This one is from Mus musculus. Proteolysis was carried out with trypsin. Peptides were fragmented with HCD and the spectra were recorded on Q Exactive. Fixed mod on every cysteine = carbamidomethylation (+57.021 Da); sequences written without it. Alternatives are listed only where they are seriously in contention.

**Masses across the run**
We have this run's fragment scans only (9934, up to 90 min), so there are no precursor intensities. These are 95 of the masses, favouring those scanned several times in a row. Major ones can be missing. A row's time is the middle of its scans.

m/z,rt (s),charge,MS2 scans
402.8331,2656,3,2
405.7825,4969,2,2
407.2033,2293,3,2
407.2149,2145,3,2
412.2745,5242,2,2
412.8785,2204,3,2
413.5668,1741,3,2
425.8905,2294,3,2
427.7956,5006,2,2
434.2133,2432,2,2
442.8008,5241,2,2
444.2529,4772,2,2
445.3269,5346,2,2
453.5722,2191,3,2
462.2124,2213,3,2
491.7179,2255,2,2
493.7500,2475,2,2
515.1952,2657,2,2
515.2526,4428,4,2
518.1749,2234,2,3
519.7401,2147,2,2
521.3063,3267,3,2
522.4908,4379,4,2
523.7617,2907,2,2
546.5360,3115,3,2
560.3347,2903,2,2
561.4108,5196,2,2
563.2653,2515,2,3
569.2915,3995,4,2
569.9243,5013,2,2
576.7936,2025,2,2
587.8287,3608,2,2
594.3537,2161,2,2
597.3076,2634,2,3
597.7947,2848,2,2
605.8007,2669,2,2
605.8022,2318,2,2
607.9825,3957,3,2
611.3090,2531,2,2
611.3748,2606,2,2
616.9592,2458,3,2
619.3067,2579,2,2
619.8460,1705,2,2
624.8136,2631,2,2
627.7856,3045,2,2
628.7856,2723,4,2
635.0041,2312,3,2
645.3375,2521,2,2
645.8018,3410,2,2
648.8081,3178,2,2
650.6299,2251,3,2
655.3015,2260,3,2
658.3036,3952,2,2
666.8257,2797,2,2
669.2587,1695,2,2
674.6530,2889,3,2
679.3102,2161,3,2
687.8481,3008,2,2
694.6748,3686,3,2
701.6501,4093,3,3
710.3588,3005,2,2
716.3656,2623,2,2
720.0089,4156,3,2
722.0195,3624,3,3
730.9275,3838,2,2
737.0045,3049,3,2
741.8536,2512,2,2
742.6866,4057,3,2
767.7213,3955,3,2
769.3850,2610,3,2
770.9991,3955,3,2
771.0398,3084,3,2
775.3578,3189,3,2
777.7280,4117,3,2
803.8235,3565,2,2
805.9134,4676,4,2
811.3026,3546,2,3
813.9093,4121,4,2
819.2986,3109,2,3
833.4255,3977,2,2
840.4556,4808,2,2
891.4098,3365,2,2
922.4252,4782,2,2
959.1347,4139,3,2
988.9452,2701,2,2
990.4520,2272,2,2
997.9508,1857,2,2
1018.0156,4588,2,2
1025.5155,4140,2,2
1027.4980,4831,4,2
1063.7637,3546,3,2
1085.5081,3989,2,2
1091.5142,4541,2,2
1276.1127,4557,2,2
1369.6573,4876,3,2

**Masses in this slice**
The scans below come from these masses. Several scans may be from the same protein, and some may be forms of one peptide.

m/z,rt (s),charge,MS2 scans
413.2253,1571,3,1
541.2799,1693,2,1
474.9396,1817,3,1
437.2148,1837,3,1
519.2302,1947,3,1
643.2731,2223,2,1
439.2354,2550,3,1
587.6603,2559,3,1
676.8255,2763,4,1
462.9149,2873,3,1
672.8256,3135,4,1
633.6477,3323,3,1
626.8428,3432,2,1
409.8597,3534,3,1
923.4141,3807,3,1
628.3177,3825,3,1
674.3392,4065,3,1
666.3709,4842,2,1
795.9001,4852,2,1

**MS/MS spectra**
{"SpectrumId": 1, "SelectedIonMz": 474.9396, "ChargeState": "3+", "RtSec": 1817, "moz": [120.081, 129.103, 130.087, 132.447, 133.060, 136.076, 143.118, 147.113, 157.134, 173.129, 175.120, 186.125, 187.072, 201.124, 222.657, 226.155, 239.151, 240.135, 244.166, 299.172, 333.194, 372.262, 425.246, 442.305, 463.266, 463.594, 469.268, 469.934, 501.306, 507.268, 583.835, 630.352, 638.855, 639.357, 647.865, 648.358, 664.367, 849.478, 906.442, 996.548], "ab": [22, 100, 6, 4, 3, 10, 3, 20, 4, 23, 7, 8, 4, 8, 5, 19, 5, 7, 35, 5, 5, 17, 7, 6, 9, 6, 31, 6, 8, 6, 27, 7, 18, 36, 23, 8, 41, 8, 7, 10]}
Match: KQGIFGKYEKPK
Match confidence: 0.99
Alternative assignments: none
Protein: Echinoderm microtubule-associated protein-like 4 (Eml4, Q3UMY5)
Assignments: 120.081: b2-H2O²⁺ | 129.103: y1-H2O | 130.087: y1-NH3 | 136.076: immonium Y | 147.113: y1 | 186.125: GK internal | 226.155: y2-H2O | 239.151: b2-H2O | 240.135: b2-NH3 | 244.166: y2 | 299.172: QGI internal | 333.194: FGK internal | 372.262: y3 | 425.246: y7²⁺ | 469.268: precursor-NH3³⁺ | 501.306: y4 | 583.835: y10²⁺ | 630.352: b11-NH3²⁺ | 638.855: b11²⁺ | 639.357: y11-NH3²⁺ | 647.865: y11²⁺ | 664.367: y5 | 849.478: y7 | 996.548: y8

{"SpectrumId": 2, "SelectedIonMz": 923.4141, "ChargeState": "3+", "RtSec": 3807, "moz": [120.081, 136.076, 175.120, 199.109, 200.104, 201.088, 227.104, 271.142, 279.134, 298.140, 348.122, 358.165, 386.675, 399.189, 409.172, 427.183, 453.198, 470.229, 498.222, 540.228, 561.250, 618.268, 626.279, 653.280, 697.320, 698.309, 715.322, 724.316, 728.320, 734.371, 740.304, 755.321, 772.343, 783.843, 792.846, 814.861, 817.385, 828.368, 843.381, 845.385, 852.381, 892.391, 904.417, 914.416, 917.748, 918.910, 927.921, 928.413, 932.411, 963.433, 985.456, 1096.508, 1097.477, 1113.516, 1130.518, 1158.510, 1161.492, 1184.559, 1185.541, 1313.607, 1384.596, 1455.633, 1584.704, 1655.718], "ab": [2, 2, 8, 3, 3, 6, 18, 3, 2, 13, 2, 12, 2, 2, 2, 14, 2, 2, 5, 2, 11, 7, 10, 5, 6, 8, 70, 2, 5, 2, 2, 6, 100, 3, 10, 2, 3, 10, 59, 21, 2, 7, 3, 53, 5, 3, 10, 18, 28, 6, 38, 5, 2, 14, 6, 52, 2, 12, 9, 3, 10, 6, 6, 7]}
Match: RFSFCFSPEPEAEAQAAAGPGPCER
Match confidence: 0.99
Alternative assignments: none
Protein: Sequestosome-1 (Sqstm1, Q64337)
Assignments: 120.081: immonium F | 175.120: y1 | 199.109: PE-CO internal | 200.104: AQ internal | 201.088: EA internal | 227.104: PE internal | 271.142: AQA internal | 298.140: PEA internal | 358.165: y6²⁺ | 386.675: y7²⁺ | 427.183: EPEA internal | 453.198: PEPE internal | 498.222: PEAEA internal | 561.250: y4 | 618.268: y5 | 626.279: PEAEAQ internal | 653.280: PEPEAE internal | 697.320: y6-H2O | 698.309: b5 | 715.322: y6 | 728.320: b12²⁺ | 755.321: y7-NH3 | 772.343: y7 | 783.843: b13-H2O²⁺ | 792.846: b13²⁺ | 817.385: a6 | 828.368: b14²⁺ | 843.381: y8 | 845.385: b6 | 892.391: b15²⁺ | 904.417: a7 | 914.416: y9 | 917.748: precursor-NH3³⁺ | 918.910: y18²⁺ | 927.921: b16²⁺ | 932.411: b7 | 963.433: b17²⁺ | 985.456: y10 | 1113.516: y11 | 1130.518: a9 | 1158.510: b9 | 1184.559: y12 | 1313.607: y13 | 1384.596: b11 | 1455.633: b12 | 1584.704: b13 | 1655.718: b14

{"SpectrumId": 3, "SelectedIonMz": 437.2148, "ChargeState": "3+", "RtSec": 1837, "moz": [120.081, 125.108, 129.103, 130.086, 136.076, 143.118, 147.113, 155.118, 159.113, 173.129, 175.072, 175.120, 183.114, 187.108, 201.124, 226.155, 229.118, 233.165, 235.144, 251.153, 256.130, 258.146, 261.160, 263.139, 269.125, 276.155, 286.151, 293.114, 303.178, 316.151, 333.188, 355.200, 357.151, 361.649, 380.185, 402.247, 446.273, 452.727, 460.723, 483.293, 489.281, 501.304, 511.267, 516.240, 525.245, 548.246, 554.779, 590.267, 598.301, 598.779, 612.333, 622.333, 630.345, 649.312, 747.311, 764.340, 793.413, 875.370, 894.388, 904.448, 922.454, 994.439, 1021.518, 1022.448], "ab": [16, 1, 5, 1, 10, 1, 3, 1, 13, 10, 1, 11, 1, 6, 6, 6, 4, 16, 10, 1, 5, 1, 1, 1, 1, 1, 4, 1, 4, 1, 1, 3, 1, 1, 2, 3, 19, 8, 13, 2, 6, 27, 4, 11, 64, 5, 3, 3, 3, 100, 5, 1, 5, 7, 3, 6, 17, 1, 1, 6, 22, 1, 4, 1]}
Match: LFERDCSVQR
Match confidence: 0.99
Alternative assignments: none
Protein: Methylcrotonoyl-CoA carboxylase subunit alpha, mitochondrial (Mccc1, Q99MR8)
Assignments: 120.081: immonium F | 159.113: SV-CO internal | 175.120: y1 | 187.108: SV internal | 233.165: a2 | 261.160: b2 | 286.151: y2-NH3 | 303.178: y2 | 316.151: y5-H2O²⁺ | 402.247: y3 | 460.723: y7²⁺ | 489.281: y4 | 516.240: y8-H2O²⁺ | 525.245: y8²⁺ | 548.246: FERD internal | 590.267: y9-NH3²⁺ | 598.779: y9²⁺ | 649.312: y5 | 747.311: y6-NH3 | 764.340: y6

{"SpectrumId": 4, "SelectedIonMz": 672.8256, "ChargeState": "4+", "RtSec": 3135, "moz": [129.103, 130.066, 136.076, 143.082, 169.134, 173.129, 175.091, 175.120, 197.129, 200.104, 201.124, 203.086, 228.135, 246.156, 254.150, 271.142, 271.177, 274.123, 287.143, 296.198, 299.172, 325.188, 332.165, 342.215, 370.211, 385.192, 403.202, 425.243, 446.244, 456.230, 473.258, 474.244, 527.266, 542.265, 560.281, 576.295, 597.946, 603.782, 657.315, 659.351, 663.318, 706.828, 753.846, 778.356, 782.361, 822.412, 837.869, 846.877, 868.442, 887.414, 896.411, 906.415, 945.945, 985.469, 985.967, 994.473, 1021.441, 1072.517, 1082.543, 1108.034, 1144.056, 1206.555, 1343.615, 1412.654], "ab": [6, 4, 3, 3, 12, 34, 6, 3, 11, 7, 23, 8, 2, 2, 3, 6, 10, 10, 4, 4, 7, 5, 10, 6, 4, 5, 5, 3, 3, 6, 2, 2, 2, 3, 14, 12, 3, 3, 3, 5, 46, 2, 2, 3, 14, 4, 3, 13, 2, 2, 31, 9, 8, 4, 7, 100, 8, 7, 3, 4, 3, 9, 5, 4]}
Match: SIMAAAGVPVVEGYHGKDQSDQCLR
Match confidence: 0.99
Alternative assignments: none
Protein: Methylcrotonoyl-CoA carboxylase subunit alpha, mitochondrial (Mccc1, Q99MR8)
Assignments: 136.076: immonium Y | 143.082: AA internal | 169.134: VP-CO internal | 173.129: a2 | 175.091: MA-CO internal | 175.120: y1 | 197.129: VP internal | 200.104: AAG internal | 201.124: b2 | 203.086: MA internal | 228.135: AGV internal | 254.150: GVP internal | 271.142: AAAG internal | 271.177: y2-NH3 | 274.123: CL internal | 296.198: VPV internal | 299.172: AAGV internal | 325.188: AGVP internal | 332.165: b3 | 385.192: b4-H2O | 403.202: b4 | 425.243: PVVE internal | 446.244: a5 | 456.230: b5-H2O | 474.244: b5 | 527.266: b6-H2O | 576.295: y4 | 597.946: y15³⁺ | 603.782: y10²⁺ | 663.318: y17³⁺ | 753.846: y12²⁺ | 778.356: y6 | 782.361: y13²⁺ | 837.869: y14-H2O²⁺ | 846.877: y14²⁺ | 887.414: y15-H2O²⁺ | 896.411: y15²⁺ | 906.415: y7 | 945.945: y16²⁺ | 985.469: y17-H2O²⁺ | 985.967: y17-NH3²⁺ | 994.473: y17²⁺ | 1021.441: y8 | 1072.517: y19²⁺ | 1108.034: y20²⁺ | 1206.555: y10 | 1343.615: y11

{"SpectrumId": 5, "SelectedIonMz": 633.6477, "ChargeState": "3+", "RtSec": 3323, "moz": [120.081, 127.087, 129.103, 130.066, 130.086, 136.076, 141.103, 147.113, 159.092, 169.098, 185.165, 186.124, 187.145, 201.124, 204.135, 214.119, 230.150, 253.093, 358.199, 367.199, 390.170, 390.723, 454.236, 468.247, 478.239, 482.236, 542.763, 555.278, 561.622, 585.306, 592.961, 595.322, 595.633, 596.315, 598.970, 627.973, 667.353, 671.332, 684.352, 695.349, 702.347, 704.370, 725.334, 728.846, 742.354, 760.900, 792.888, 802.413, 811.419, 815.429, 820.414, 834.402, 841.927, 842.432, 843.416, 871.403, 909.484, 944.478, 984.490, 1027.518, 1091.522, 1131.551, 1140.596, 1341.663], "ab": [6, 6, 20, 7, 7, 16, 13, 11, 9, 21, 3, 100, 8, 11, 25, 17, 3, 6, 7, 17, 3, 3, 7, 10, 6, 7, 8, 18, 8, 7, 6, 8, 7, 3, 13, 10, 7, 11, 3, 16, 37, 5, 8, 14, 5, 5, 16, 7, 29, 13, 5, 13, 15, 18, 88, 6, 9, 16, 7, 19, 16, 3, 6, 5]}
Match: NVTKDHIM(+15.99)EIFSTYGK
Match confidence: 0.99
Alternative assignments: none
Protein: RNA-binding protein with serine-rich domain 1 (Rnps1, Q99M28)
Assignments: 120.081: immonium F | 129.103: y1-H2O | 130.086: y1-NH3 | 136.076: immonium Y | 147.113: y1 | 186.124: a2 | 201.124: VT internal | 204.135: y2 | 214.119: b2 | 230.150: TK internal | 253.093: DH internal | 367.199: y3 | 390.170: IM(+15.99)E internal | 468.247: y4 | 478.239: b8²⁺ | 482.236: TKDH internal | 542.763: b9²⁺ | 555.278: y5 | 595.633: y15³⁺ | 627.973: precursor-NH3³⁺ | 667.353: a6 | 671.332: y11²⁺ | 695.349: b6 | 702.347: y6 | 728.846: y12²⁺ | 792.888: y13²⁺ | 811.419: y14-CH4SO²⁺ | 815.429: y7 | 843.416: y14²⁺ | 944.478: y8 | 1027.518: y9-CH4SO | 1091.522: y9 | 1140.596: y10-CH4SO | 1341.663: y11

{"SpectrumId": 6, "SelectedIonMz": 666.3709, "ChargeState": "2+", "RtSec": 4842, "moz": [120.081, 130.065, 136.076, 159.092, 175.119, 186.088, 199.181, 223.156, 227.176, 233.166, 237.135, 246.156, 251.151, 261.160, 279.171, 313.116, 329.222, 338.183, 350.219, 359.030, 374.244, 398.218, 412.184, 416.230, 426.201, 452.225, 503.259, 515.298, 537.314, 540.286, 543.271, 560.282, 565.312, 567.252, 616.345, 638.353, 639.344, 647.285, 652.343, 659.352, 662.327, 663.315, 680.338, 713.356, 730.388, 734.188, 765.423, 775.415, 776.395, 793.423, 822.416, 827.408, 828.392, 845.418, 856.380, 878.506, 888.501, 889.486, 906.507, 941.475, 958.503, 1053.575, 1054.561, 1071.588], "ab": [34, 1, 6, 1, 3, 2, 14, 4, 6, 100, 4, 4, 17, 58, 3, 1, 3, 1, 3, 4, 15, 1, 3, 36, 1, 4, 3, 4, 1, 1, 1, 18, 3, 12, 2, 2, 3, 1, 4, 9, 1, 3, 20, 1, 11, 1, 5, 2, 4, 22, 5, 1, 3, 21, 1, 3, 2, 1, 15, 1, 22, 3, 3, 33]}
Match: FILLDNTVHLF
Match confidence: 0.99
Alternative assignments: none
Protein: Methylcrotonoyl-CoA carboxylase subunit alpha, mitochondrial (Mccc1, Q99MR8)
Assignments: 120.081: immonium F | 199.181: IL-CO internal | 223.156: HL-CO internal | 227.176: IL internal | 233.166: a2 | 237.135: VH internal | 251.151: HL internal | 261.160: b2 | 279.171: y2 | 338.183: TVH internal | 350.219: VHL internal | 374.244: b3 | 398.218: y3-H2O | 416.230: y3 | 452.225: NTVH internal | 515.298: y4 | 616.345: y5 | 730.388: y6 | 827.408: y7-H2O | 828.392: y7-NH3 | 845.418: y7 | 941.475: y8-NH3 | 958.503: y8 | 1053.575: b9 | 1054.561: y9-NH3 | 1071.588: y9

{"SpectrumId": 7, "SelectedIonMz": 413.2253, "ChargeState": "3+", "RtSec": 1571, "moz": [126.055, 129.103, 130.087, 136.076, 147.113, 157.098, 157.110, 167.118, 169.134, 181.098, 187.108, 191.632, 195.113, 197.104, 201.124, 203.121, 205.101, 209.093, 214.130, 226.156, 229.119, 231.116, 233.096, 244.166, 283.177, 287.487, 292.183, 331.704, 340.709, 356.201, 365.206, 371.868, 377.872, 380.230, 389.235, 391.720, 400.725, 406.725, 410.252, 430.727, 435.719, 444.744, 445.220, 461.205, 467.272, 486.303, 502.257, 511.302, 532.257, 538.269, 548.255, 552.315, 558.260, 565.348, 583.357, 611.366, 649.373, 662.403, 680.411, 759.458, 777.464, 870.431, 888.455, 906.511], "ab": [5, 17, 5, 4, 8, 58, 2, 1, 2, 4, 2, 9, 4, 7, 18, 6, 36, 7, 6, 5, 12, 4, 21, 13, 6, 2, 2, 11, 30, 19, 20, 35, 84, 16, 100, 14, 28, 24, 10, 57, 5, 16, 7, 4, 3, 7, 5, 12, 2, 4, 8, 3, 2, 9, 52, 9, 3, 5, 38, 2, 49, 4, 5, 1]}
Match: TMVEPPPGKGPK
Match confidence: 0.99
Alternative assignments: none
Protein: Echinoderm microtubule-associated protein-like 4 (Eml4, Q3UMY5)
Assignments: 129.103: y1-H2O | 130.087: y1-NH3 | 147.113: y1 | 205.101: a2 | 226.156: y2-H2O | 233.096: b2 | 244.166: y2 | 283.177: y3-H2O | 292.183: y6²⁺ | 340.709: y7²⁺ | 380.230: PPGK internal | 389.235: y8²⁺ | 461.205: b4 | 486.303: y5 | 558.260: b5 | 583.357: y6 | 680.411: y7 | 777.464: y8 | 906.511: y9

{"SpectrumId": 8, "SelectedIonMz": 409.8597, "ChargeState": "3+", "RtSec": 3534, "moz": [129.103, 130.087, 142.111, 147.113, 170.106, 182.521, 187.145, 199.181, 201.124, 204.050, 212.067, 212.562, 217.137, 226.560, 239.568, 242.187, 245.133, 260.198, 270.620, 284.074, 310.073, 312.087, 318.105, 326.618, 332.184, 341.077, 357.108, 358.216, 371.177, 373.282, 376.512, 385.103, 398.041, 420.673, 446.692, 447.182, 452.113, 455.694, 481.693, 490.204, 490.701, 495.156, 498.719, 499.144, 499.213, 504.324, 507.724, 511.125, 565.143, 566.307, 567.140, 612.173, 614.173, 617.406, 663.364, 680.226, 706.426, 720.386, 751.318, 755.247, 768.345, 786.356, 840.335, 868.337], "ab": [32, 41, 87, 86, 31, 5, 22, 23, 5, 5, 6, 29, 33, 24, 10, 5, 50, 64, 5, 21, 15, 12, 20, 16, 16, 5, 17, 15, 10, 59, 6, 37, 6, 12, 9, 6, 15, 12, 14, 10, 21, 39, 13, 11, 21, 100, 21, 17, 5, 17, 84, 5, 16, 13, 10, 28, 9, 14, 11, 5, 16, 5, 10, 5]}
Match: not identified

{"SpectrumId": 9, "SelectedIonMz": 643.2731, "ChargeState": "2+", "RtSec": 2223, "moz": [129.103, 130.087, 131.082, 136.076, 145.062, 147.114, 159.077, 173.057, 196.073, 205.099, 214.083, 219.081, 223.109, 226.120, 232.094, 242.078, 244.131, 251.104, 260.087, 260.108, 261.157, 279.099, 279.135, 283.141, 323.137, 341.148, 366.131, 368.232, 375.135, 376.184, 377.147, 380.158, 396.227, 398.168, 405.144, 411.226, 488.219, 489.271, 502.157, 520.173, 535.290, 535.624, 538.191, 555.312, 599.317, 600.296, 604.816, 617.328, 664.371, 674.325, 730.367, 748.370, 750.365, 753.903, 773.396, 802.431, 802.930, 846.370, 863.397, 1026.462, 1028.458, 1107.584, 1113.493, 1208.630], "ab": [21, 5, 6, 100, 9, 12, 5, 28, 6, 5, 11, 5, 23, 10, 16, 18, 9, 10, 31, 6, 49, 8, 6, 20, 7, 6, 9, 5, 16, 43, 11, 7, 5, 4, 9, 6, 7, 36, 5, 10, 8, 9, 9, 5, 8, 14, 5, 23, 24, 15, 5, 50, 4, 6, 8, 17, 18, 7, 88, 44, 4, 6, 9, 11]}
Match: DGSYDMQIDNK
Match confidence: 0.99
Alternative assignments: none
Protein: Methylcrotonoyl-CoA carboxylase subunit alpha, mitochondrial (Mccc1, Q99MR8)
Assignments: 129.103: y1-H2O | 130.087: y1-NH3 | 136.076: immonium Y | 145.062: a2 | 147.114: y1 | 173.057: b2 | 223.109: SY-CO internal | 232.094: a3 | 242.078: b3-H2O | 244.131: y2-NH3 | 251.104: SY internal | 260.087: b3 | 260.108: MQ internal | 261.157: y2 | 279.099: YD internal | 366.131: SYD internal | 375.135: DMQ internal | 376.184: y3 | 405.144: b4-H2O | 488.219: DMQI internal | 489.271: y4 | 520.173: b5-H2O | 599.317: y5-H2O | 600.296: y5-NH3 | 617.328: y5 | 748.370: y6 | 846.370: y7-NH3 | 863.397: y7 | 1026.462: y8 | 1113.493: y9

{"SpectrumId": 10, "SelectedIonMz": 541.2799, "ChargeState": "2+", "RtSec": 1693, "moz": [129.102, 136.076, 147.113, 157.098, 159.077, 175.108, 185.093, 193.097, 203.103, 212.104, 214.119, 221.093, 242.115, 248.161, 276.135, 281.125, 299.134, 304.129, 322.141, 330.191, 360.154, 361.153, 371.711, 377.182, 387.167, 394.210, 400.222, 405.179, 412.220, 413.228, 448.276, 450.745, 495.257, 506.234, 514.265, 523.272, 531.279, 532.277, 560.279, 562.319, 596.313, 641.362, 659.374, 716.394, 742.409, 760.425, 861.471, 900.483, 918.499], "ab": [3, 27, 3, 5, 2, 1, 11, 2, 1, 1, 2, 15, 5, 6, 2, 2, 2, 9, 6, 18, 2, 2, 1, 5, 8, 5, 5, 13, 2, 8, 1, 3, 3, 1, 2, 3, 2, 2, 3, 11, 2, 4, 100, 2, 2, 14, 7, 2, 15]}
Match: YGTTPGGSITK
Match confidence: 0.99
Alternative assignments: none
Protein: Methylcrotonoyl-CoA carboxylase subunit alpha, mitochondrial (Mccc1, Q99MR8)
Assignments: 129.102: y1-H2O | 136.076: immonium Y | 147.113: y1 | 159.077: GT internal | 175.108: TT-CO internal | 185.093: TT-H2O internal | 193.097: a2 | 203.103: TT internal | 212.104: PGG internal | 221.093: b2 | 248.161: y2 | 299.134: PGGS internal | 304.129: b3-H2O | 322.141: b3 | 330.191: y7²⁺ | 371.711: y8-H2O²⁺ | 405.179: b4-H2O | 412.220: PGGSI internal | 448.276: y4 | 450.745: y10-H2O²⁺ | 532.277: precursor-H2O²⁺ | 562.319: y6 | 641.362: y7-H2O | 659.374: y7 | 742.409: y8-H2O | 760.425: y8 | 861.471: y9 | 900.483: y10-H2O | 918.499: y10

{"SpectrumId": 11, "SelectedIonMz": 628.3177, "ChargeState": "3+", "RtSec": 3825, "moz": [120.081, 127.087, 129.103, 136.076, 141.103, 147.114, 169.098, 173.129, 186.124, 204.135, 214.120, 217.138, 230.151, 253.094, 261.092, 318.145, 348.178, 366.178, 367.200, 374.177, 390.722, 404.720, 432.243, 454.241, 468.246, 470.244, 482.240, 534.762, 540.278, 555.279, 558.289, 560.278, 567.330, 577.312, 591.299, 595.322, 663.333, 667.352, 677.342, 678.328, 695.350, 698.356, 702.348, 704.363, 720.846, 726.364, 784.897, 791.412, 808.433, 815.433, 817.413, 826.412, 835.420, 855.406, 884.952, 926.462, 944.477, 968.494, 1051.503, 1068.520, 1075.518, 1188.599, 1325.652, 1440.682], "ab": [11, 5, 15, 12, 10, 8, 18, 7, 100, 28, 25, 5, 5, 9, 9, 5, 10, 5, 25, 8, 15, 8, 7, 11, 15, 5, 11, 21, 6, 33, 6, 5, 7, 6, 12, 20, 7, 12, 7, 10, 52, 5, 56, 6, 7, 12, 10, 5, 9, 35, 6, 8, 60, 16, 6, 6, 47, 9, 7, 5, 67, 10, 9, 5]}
Compared with scan 5, the neutral mass is about 15.99 Da lighter. Recurring here: that scan's y1, y2, y3, y4, y5, y6, y7 and y8. Moved by the same mass, divided by the ion's charge: scan 5's b8²⁺ to 470.244, b9²⁺ to 534.762, y9 to 1075.518, y11 to 1325.652, y11²⁺ to 663.333.
Match: NVTKDHIMEIFSTYGK
Match confidence: 0.99
Alternative assignments: none
Protein: RNA-binding protein with serine-rich domain 1 (Rnps1, Q99M28)
Assignments: 120.081: immonium F | 129.103: y1-H2O | 136.076: immonium Y | 147.114: y1 | 186.124: a2 | 204.135: y2 | 214.120: b2 | 230.151: TK internal | 253.094: DH internal | 261.092: ME internal | 348.178: b6²⁺ | 366.178: DHI internal | 367.200: y3 | 374.177: IME internal | 404.720: b7²⁺ | 468.246: y4 | 470.244: b8²⁺ | 482.240: TKDH internal | 534.762: b9²⁺ | 540.278: b5-H2O | 555.279: y5 | 558.289: b5 | 591.299: b10²⁺ | 663.333: y11²⁺ | 667.352: a6 | 677.342: b6-H2O | 678.328: b6-NH3 | 695.350: b6 | 702.348: y6 | 720.846: y12²⁺ | 784.897: y13²⁺ | 791.412: b7-NH3 | 808.433: b7 | 815.433: y7 | 826.412: y14-H2O²⁺ | 835.420: y14²⁺ | 884.952: y15²⁺ | 926.462: y8-H2O | 944.477: y8 | 1068.520: b9 | 1075.518: y9 | 1188.599: y10 | 1325.652: y11 | 1440.682: y12

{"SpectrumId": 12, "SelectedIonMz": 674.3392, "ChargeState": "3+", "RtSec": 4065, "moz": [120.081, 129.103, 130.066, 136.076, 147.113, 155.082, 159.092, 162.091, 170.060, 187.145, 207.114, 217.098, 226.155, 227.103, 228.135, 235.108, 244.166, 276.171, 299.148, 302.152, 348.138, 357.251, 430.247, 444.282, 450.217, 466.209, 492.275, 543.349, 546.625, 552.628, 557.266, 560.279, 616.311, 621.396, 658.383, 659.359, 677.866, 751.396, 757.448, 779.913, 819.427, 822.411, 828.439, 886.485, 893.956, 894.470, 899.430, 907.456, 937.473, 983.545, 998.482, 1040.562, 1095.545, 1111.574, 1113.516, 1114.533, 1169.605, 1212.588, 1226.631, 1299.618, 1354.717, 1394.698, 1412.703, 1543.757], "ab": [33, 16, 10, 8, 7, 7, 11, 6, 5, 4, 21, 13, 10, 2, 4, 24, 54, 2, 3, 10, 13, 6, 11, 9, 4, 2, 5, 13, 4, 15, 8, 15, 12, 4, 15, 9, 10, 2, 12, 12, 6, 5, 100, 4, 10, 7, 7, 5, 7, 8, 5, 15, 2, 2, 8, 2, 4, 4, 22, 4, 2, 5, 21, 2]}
Match: FSMPGFKGEGPEVDVSLPK
Match confidence: 0.99
Alternative assignments: none
Protein: AHNAK nucleoprotein (Ahnak, E9Q616)
Assignments: 120.081: immonium F | 129.103: y1-H2O | 147.113: y1 | 155.082: PG internal | 207.114: a2 | 217.098: b2-H2O | 226.155: y2-H2O | 227.103: PE internal | 235.108: b2 | 244.166: y2 | 276.171: FK internal | 302.152: PGF internal | 348.138: b3-H2O | 357.251: y3 | 430.247: PGFK internal | 444.282: y4 | 492.275: y9²⁺ | 543.349: y5 | 552.628: y16³⁺ | 616.311: PGFKGE internal | 658.383: y6 | 677.866: y13²⁺ | 751.396: y14²⁺ | 757.448: y7 | 779.913: y15²⁺ | 819.427: y16-H2O²⁺ | 828.439: y16²⁺ | 886.485: y8 | 893.956: y17²⁺ | 937.473: y18²⁺ | 983.545: y9 | 1040.562: y10 | 1169.605: y11 | 1226.631: y12 | 1354.717: y13

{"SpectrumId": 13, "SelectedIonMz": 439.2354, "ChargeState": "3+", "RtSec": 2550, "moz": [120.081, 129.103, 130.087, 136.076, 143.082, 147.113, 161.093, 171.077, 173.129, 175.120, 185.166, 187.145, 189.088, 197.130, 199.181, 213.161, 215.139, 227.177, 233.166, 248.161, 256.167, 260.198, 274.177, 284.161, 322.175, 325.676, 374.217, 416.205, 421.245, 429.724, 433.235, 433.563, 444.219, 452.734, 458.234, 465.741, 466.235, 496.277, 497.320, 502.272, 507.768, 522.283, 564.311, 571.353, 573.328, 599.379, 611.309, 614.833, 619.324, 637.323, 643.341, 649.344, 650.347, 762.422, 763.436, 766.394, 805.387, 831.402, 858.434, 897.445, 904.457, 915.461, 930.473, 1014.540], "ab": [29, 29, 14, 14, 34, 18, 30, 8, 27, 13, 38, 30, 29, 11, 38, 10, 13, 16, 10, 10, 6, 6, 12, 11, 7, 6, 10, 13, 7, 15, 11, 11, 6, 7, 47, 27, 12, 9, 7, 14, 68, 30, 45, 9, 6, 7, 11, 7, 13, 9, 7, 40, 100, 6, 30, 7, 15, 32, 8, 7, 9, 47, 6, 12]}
Match: no confident match

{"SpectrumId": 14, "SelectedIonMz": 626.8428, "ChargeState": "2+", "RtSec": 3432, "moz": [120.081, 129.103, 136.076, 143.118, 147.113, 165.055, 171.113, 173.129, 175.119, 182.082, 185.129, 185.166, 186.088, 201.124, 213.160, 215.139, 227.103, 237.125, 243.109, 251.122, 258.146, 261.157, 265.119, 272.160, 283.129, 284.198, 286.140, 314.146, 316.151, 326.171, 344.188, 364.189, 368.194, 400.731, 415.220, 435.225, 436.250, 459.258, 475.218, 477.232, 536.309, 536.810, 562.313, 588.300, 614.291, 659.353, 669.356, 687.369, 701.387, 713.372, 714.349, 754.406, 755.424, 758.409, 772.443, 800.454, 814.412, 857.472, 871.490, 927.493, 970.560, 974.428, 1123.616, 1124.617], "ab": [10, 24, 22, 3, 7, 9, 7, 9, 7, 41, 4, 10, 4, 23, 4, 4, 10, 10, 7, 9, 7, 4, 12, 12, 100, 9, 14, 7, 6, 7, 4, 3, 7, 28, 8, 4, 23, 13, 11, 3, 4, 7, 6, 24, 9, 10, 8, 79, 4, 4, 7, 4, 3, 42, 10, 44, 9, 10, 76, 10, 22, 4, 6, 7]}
Match: SGKSDIVIAVTY
Match confidence: 0.99
Alternative assignments: none
Protein: Methylcrotonoyl-CoA carboxylase subunit alpha, mitochondrial (Mccc1, Q99MR8)
Assignments: 136.076: immonium Y | 143.118: AV-CO internal | 171.113: AV internal | 173.129: VT-CO internal | 182.082: y1 | 185.129: IA internal | 185.166: IV-CO internal | 201.124: VT internal | 213.160: IV internal | 265.119: y2-H2O | 272.160: AVT internal | 283.129: y2 | 284.198: VIA internal | 286.140: b6-NH3²⁺ | 316.151: SDI internal | 344.188: b7²⁺ | 364.189: y3-H2O | 400.731: b8²⁺ | 415.220: SDIV internal | 435.225: y4-H2O | 436.250: b9²⁺ | 475.218: b5 | 536.309: b11²⁺ | 588.300: b6 | 669.356: b7-H2O | 687.369: b7 | 800.454: b8 | 871.490: b9 | 970.560: b10

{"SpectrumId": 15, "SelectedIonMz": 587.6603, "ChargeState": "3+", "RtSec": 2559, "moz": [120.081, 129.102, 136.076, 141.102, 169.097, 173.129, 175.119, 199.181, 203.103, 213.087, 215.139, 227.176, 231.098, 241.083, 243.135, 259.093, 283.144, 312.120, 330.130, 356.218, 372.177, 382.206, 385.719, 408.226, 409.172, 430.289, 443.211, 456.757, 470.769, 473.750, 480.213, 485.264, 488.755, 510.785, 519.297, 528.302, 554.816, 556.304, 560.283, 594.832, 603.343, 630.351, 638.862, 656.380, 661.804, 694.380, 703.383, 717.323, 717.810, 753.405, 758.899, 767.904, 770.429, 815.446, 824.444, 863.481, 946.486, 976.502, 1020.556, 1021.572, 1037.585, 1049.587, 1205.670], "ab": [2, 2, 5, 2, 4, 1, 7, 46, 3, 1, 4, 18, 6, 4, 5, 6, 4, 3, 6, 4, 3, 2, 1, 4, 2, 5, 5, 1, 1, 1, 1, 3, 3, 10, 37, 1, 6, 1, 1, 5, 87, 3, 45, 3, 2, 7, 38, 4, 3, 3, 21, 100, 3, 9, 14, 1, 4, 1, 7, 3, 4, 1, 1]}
Match: IIEEAPAPGINPEVRR
Match confidence: 0.99
Alternative assignments: none
Protein: Methylcrotonoyl-CoA carboxylase subunit alpha, mitochondrial (Mccc1, Q99MR8)
Assignments: 141.102: AP-CO internal | 169.097: AP internal | 175.119: y1 | 199.181: a2 | 215.139: IE-CO internal | 227.176: b2 | 231.098: EE-CO internal | 241.083: EE-H2O internal | 243.135: IE internal | 259.093: EE internal | 312.120: EEA-H2O internal | 330.130: EEA internal | 356.218: b3 | 372.177: IEE internal | 385.719: y6²⁺ | 430.289: y3 | 443.211: IEEA internal | 470.769: y8²⁺ | 485.264: b4 | 510.785: y9-NH3²⁺ | 519.297: y9²⁺ | 528.302: a5 | 554.816: y10²⁺ | 556.304: b5 | 594.832: y11-NH3²⁺ | 603.343: y11²⁺ | 630.351: y12-NH3²⁺ | 638.862: y12²⁺ | 656.380: y5 | 694.380: y13-H2O²⁺ | 703.383: y13²⁺ | 753.405: y6-NH3 | 758.899: y14-H2O²⁺ | 767.904: y14²⁺ | 770.429: y6 | 815.446: y15-H2O²⁺ | 824.444: y15²⁺ | 1020.556: y9-NH3 | 1037.585: y9 | 1205.670: y11

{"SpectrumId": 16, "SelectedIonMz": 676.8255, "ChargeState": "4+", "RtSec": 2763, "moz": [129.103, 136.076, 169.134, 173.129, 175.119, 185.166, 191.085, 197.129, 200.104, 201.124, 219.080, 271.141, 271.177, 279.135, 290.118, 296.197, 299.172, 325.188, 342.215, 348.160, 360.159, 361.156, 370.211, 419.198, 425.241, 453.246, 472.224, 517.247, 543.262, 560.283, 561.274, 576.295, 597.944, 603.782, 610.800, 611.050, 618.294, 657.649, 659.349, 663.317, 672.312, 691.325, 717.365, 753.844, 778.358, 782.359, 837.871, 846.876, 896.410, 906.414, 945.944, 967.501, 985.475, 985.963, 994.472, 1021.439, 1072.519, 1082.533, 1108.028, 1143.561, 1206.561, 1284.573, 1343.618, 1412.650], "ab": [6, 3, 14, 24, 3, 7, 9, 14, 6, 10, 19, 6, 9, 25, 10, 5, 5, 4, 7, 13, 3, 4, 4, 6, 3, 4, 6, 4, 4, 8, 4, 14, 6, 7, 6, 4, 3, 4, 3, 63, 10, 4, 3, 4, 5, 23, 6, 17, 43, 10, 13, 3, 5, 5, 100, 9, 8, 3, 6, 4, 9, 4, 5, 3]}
Compared with scan 4, this peptide measures about 16.00 Da heavier. Shared peaks include scan 4's y14²⁺, y15²⁺, y15³⁺, y16²⁺, y17²⁺, y17³⁺, y19²⁺ and y20²⁺. Moved by the same mass: scan 4's b3 to 348.160, b4 to 419.198.
Match: SIM(+15.99)AAAGVPVVEGYHGKDQSDQCLR
Match confidence: 0.99
Alternative assignments: none
Protein: Methylcrotonoyl-CoA carboxylase subunit alpha, mitochondrial (Mccc1, Q99MR8)
Assignments: 136.076: immonium Y | 169.134: VP-CO internal | 173.129: a2 | 175.119: y1 | 191.085: M(+15.99)A-CO internal | 197.129: VP internal | 200.104: AAG internal | 201.124: b2 | 219.080: M(+15.99)A internal | 271.141: AAAG internal | 271.177: y2-NH3 | 290.118: M(+15.99)AA internal | 296.197: VPV internal | 299.172: AAGV internal | 325.188: AGVP internal | 348.160: b3 | 361.156: M(+15.99)AAA internal | 419.198: b4 | 425.241: PVVE internal | 472.224: b5-H2O | 543.262: b6-H2O | 561.274: b6 | 576.295: y4 | 597.944: y15³⁺ | 603.782: y10²⁺ | 618.294: b7 | 663.317: y17³⁺ | 672.312: y11²⁺ | 691.325: y5 | 717.365: b8 | 753.844: y12²⁺ | 778.358: y6 | 782.359: y13²⁺ | 837.871: y14-H2O²⁺ | 846.876: y14²⁺ | 896.410: y15²⁺ | 906.414: y7 | 945.944: y16²⁺ | 985.475: y17-H2O²⁺ | 985.963: y17-NH3²⁺ | 994.472: y17²⁺ | 1021.439: y8 | 1072.519: y19²⁺ | 1108.028: y20²⁺ | 1143.561: y21²⁺ | 1206.561: y10 | 1343.618: y11

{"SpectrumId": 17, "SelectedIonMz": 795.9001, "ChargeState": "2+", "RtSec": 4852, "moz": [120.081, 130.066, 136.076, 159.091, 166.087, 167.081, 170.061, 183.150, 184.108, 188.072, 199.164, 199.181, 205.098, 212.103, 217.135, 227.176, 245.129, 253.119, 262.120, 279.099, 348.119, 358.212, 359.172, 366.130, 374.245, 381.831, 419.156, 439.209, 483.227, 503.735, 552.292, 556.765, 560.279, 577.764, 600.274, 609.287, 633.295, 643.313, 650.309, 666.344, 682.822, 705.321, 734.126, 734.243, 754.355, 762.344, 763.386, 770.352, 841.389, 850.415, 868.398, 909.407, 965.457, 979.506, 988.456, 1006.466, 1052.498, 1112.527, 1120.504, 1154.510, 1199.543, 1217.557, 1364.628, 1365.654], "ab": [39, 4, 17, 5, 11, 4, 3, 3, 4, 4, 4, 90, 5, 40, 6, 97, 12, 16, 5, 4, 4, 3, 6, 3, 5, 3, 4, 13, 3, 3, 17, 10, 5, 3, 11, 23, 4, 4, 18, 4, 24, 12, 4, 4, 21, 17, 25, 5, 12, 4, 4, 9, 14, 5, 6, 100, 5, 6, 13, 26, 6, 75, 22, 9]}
Match: LIFPNPFGHLSDSF
Match confidence: 0.99
Alternative assignments: none
Protein: Sequestosome-1 (Sqstm1, Q64337)
Assignments: 120.081: immonium F | 166.087: y1 | 184.108: PN-CO internal | 199.181: a2 | 205.098: FG internal | 212.103: PN internal | 217.135: FP-CO internal | 227.176: b2 | 245.129: FP internal | 253.119: y2 | 358.212: IFP internal | 359.172: FPN internal | 374.245: b3 | 439.209: PFGH internal | 503.735: y9²⁺ | 552.292: PFGHL internal | 600.274: y11-H2O²⁺ | 609.287: y11²⁺ | 650.309: PNPFGH internal | 682.822: y12²⁺ | 705.321: y6 | 762.344: y7 | 909.407: y8 | 988.456: y9-H2O | 1006.466: y9 | 1120.504: y10 | 1199.543: y11-H2O | 1217.557: y11 | 1364.628: y12

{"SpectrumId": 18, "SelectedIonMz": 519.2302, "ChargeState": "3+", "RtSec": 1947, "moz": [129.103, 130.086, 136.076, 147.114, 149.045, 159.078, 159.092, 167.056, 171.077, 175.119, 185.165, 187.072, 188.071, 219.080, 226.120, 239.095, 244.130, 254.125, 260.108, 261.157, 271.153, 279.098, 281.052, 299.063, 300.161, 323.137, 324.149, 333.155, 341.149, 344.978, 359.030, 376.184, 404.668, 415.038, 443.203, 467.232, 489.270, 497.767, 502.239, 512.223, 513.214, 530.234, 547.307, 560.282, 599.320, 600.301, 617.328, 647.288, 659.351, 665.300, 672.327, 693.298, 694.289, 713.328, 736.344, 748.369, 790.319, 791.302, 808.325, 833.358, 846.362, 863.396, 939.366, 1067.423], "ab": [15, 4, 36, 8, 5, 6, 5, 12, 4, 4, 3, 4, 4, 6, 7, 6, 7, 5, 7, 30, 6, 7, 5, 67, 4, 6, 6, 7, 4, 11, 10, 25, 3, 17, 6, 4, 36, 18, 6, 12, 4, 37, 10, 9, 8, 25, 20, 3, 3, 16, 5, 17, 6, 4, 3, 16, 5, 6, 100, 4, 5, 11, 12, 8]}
Compared with scan 9, the neutral mass is about 270.14 Da heavier. The peaks in common include that scan's y1, y2, y3, y4, y5, y6 and y7. Moved by the same mass: scan 9's b2 to 443.203 (b4 here), b3 to 530.234 (b5 here).
Match: NRDGSYDMQIDNK
Match confidence: 0.99
Alternative assignments: none
Protein: Methylcrotonoyl-CoA carboxylase subunit alpha, mitochondrial (Mccc1, Q99MR8)
Assignments: 129.103: y1-H2O | 130.086: y1-NH3 | 136.076: immonium Y | 147.114: y1 | 244.130: y2-NH3 | 254.125: b2-NH3 | 260.108: MQ internal | 261.157: y2 | 271.153: b2 | 279.098: YD internal | 300.161: y5-H2O²⁺ | 376.184: y3 | 404.668: b7²⁺ | 443.203: b4 | 489.270: y4 | 502.239: a5 | 512.223: b5-H2O | 530.234: b5 | 599.320: y5-H2O | 600.301: y5-NH3 | 617.328: y5 | 665.300: a6 | 693.298: b6 | 748.369: y6 | 790.319: b7-H2O | 791.302: b7-NH3 | 808.325: b7 | 846.362: y7-NH3 | 863.396: y7 | 939.366: b8 | 1067.423: b9

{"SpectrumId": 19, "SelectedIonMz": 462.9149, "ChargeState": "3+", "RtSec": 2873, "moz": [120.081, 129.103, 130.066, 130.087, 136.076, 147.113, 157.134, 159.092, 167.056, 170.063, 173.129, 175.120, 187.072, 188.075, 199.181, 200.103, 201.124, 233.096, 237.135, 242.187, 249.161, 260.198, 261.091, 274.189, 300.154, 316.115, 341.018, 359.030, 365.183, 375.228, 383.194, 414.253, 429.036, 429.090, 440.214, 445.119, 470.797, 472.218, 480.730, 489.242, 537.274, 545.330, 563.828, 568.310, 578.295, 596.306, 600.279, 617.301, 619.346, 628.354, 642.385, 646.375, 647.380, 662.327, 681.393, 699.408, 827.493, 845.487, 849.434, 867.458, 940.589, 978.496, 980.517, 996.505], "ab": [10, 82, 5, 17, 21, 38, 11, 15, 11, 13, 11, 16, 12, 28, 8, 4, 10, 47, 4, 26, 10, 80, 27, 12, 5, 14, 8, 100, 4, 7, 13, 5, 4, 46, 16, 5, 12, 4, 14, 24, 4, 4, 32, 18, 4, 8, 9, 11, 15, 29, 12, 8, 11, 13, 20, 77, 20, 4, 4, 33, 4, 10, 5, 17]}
Match: MEGELKGPGIDIK
Match confidence: 0.99
Alternative assignments: none
Protein: AHNAK nucleoprotein (Ahnak, E9Q616)
Assignments: 129.103: y1-H2O | 130.087: y1-NH3 | 147.113: y1 | 233.096: a2 | 242.187: y2-H2O | 260.198: y2 | 261.091: b2 | 300.154: GEL internal | 316.115: EGE internal | 375.228: y3 | 383.194: PGID internal | 414.253: y8²⁺ | 470.797: y9²⁺ | 545.330: y5 | 563.828: y11²⁺ | 619.346: y12-H2O²⁺ | 628.354: y12²⁺ | 642.385: y6 | 681.393: y7-H2O | 699.408: y7 | 827.493: y8 | 940.589: y9

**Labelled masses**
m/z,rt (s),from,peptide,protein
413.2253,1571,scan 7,TMVEPPPGKGPK,Eml4
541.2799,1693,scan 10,YGTTPGGSITK,Mccc1
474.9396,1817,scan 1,KQGIFGKYEKPK,Eml4
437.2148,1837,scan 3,LFERDCSVQR,Mccc1
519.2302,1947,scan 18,NRDGSYDMQIDNK,Mccc1
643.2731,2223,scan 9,DGSYDMQIDNK,Mccc1
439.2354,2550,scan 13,not assigned,-
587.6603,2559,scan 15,IIEEAPAPGINPEVRR,Mccc1
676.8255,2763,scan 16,SIM(+15.99)AAAGVPVVEGYHGKDQSDQCLR,Mccc1
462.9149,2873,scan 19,MEGELKGPGIDIK,Ahnak
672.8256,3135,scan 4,SIMAAAGVPVVEGYHGKDQSDQCLR,Mccc1
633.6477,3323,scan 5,NVTKDHIM(+15.99)EIFSTYGK,Rnps1
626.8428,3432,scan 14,SGKSDIVIAVTY,Mccc1
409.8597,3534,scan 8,not assigned,-
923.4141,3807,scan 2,RFSFCFSPEPEAEAQAAAGPGPCER,Sqstm1
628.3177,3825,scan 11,NVTKDHIMEIFSTYGK,Rnps1
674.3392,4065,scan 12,FSMPGFKGEGPEVDVSLPK,Ahnak
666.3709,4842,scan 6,FILLDNTVHLF,Mccc1
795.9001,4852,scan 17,LIFPNPFGHLSDSF,Sqstm1

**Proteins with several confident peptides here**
- Scans 1 and 7: 2 peptides of Echinoderm microtubule-associated protein-like 4 (Eml4, Q3UMY5). These scans cover residues 457-468 and 496-507 of its 988 residues.
- Scans 2 and 17: 2 peptides of Sequestosome-1 (Sqstm1, Q64337). These scans cover residues 22-46 and 166-179 of its 442 residues.
- Scans 3, 4, 6, 9, 10, 14, 15, 16 and 18: 8 peptides of Methylcrotonoyl-CoA carboxylase subunit alpha, mitochondrial (Mccc1, Q99MR8). These scans cover residues 37-47, 164-188, 267-276, 281-296, 553-577 and 607-617 of its 717 residues.
- Scans 12 and 19: 2 peptides of AHNAK nucleoprotein (Ahnak, E9Q616). These scans cover residues 3338-3356 and 4188-4200 of its 5656 residues.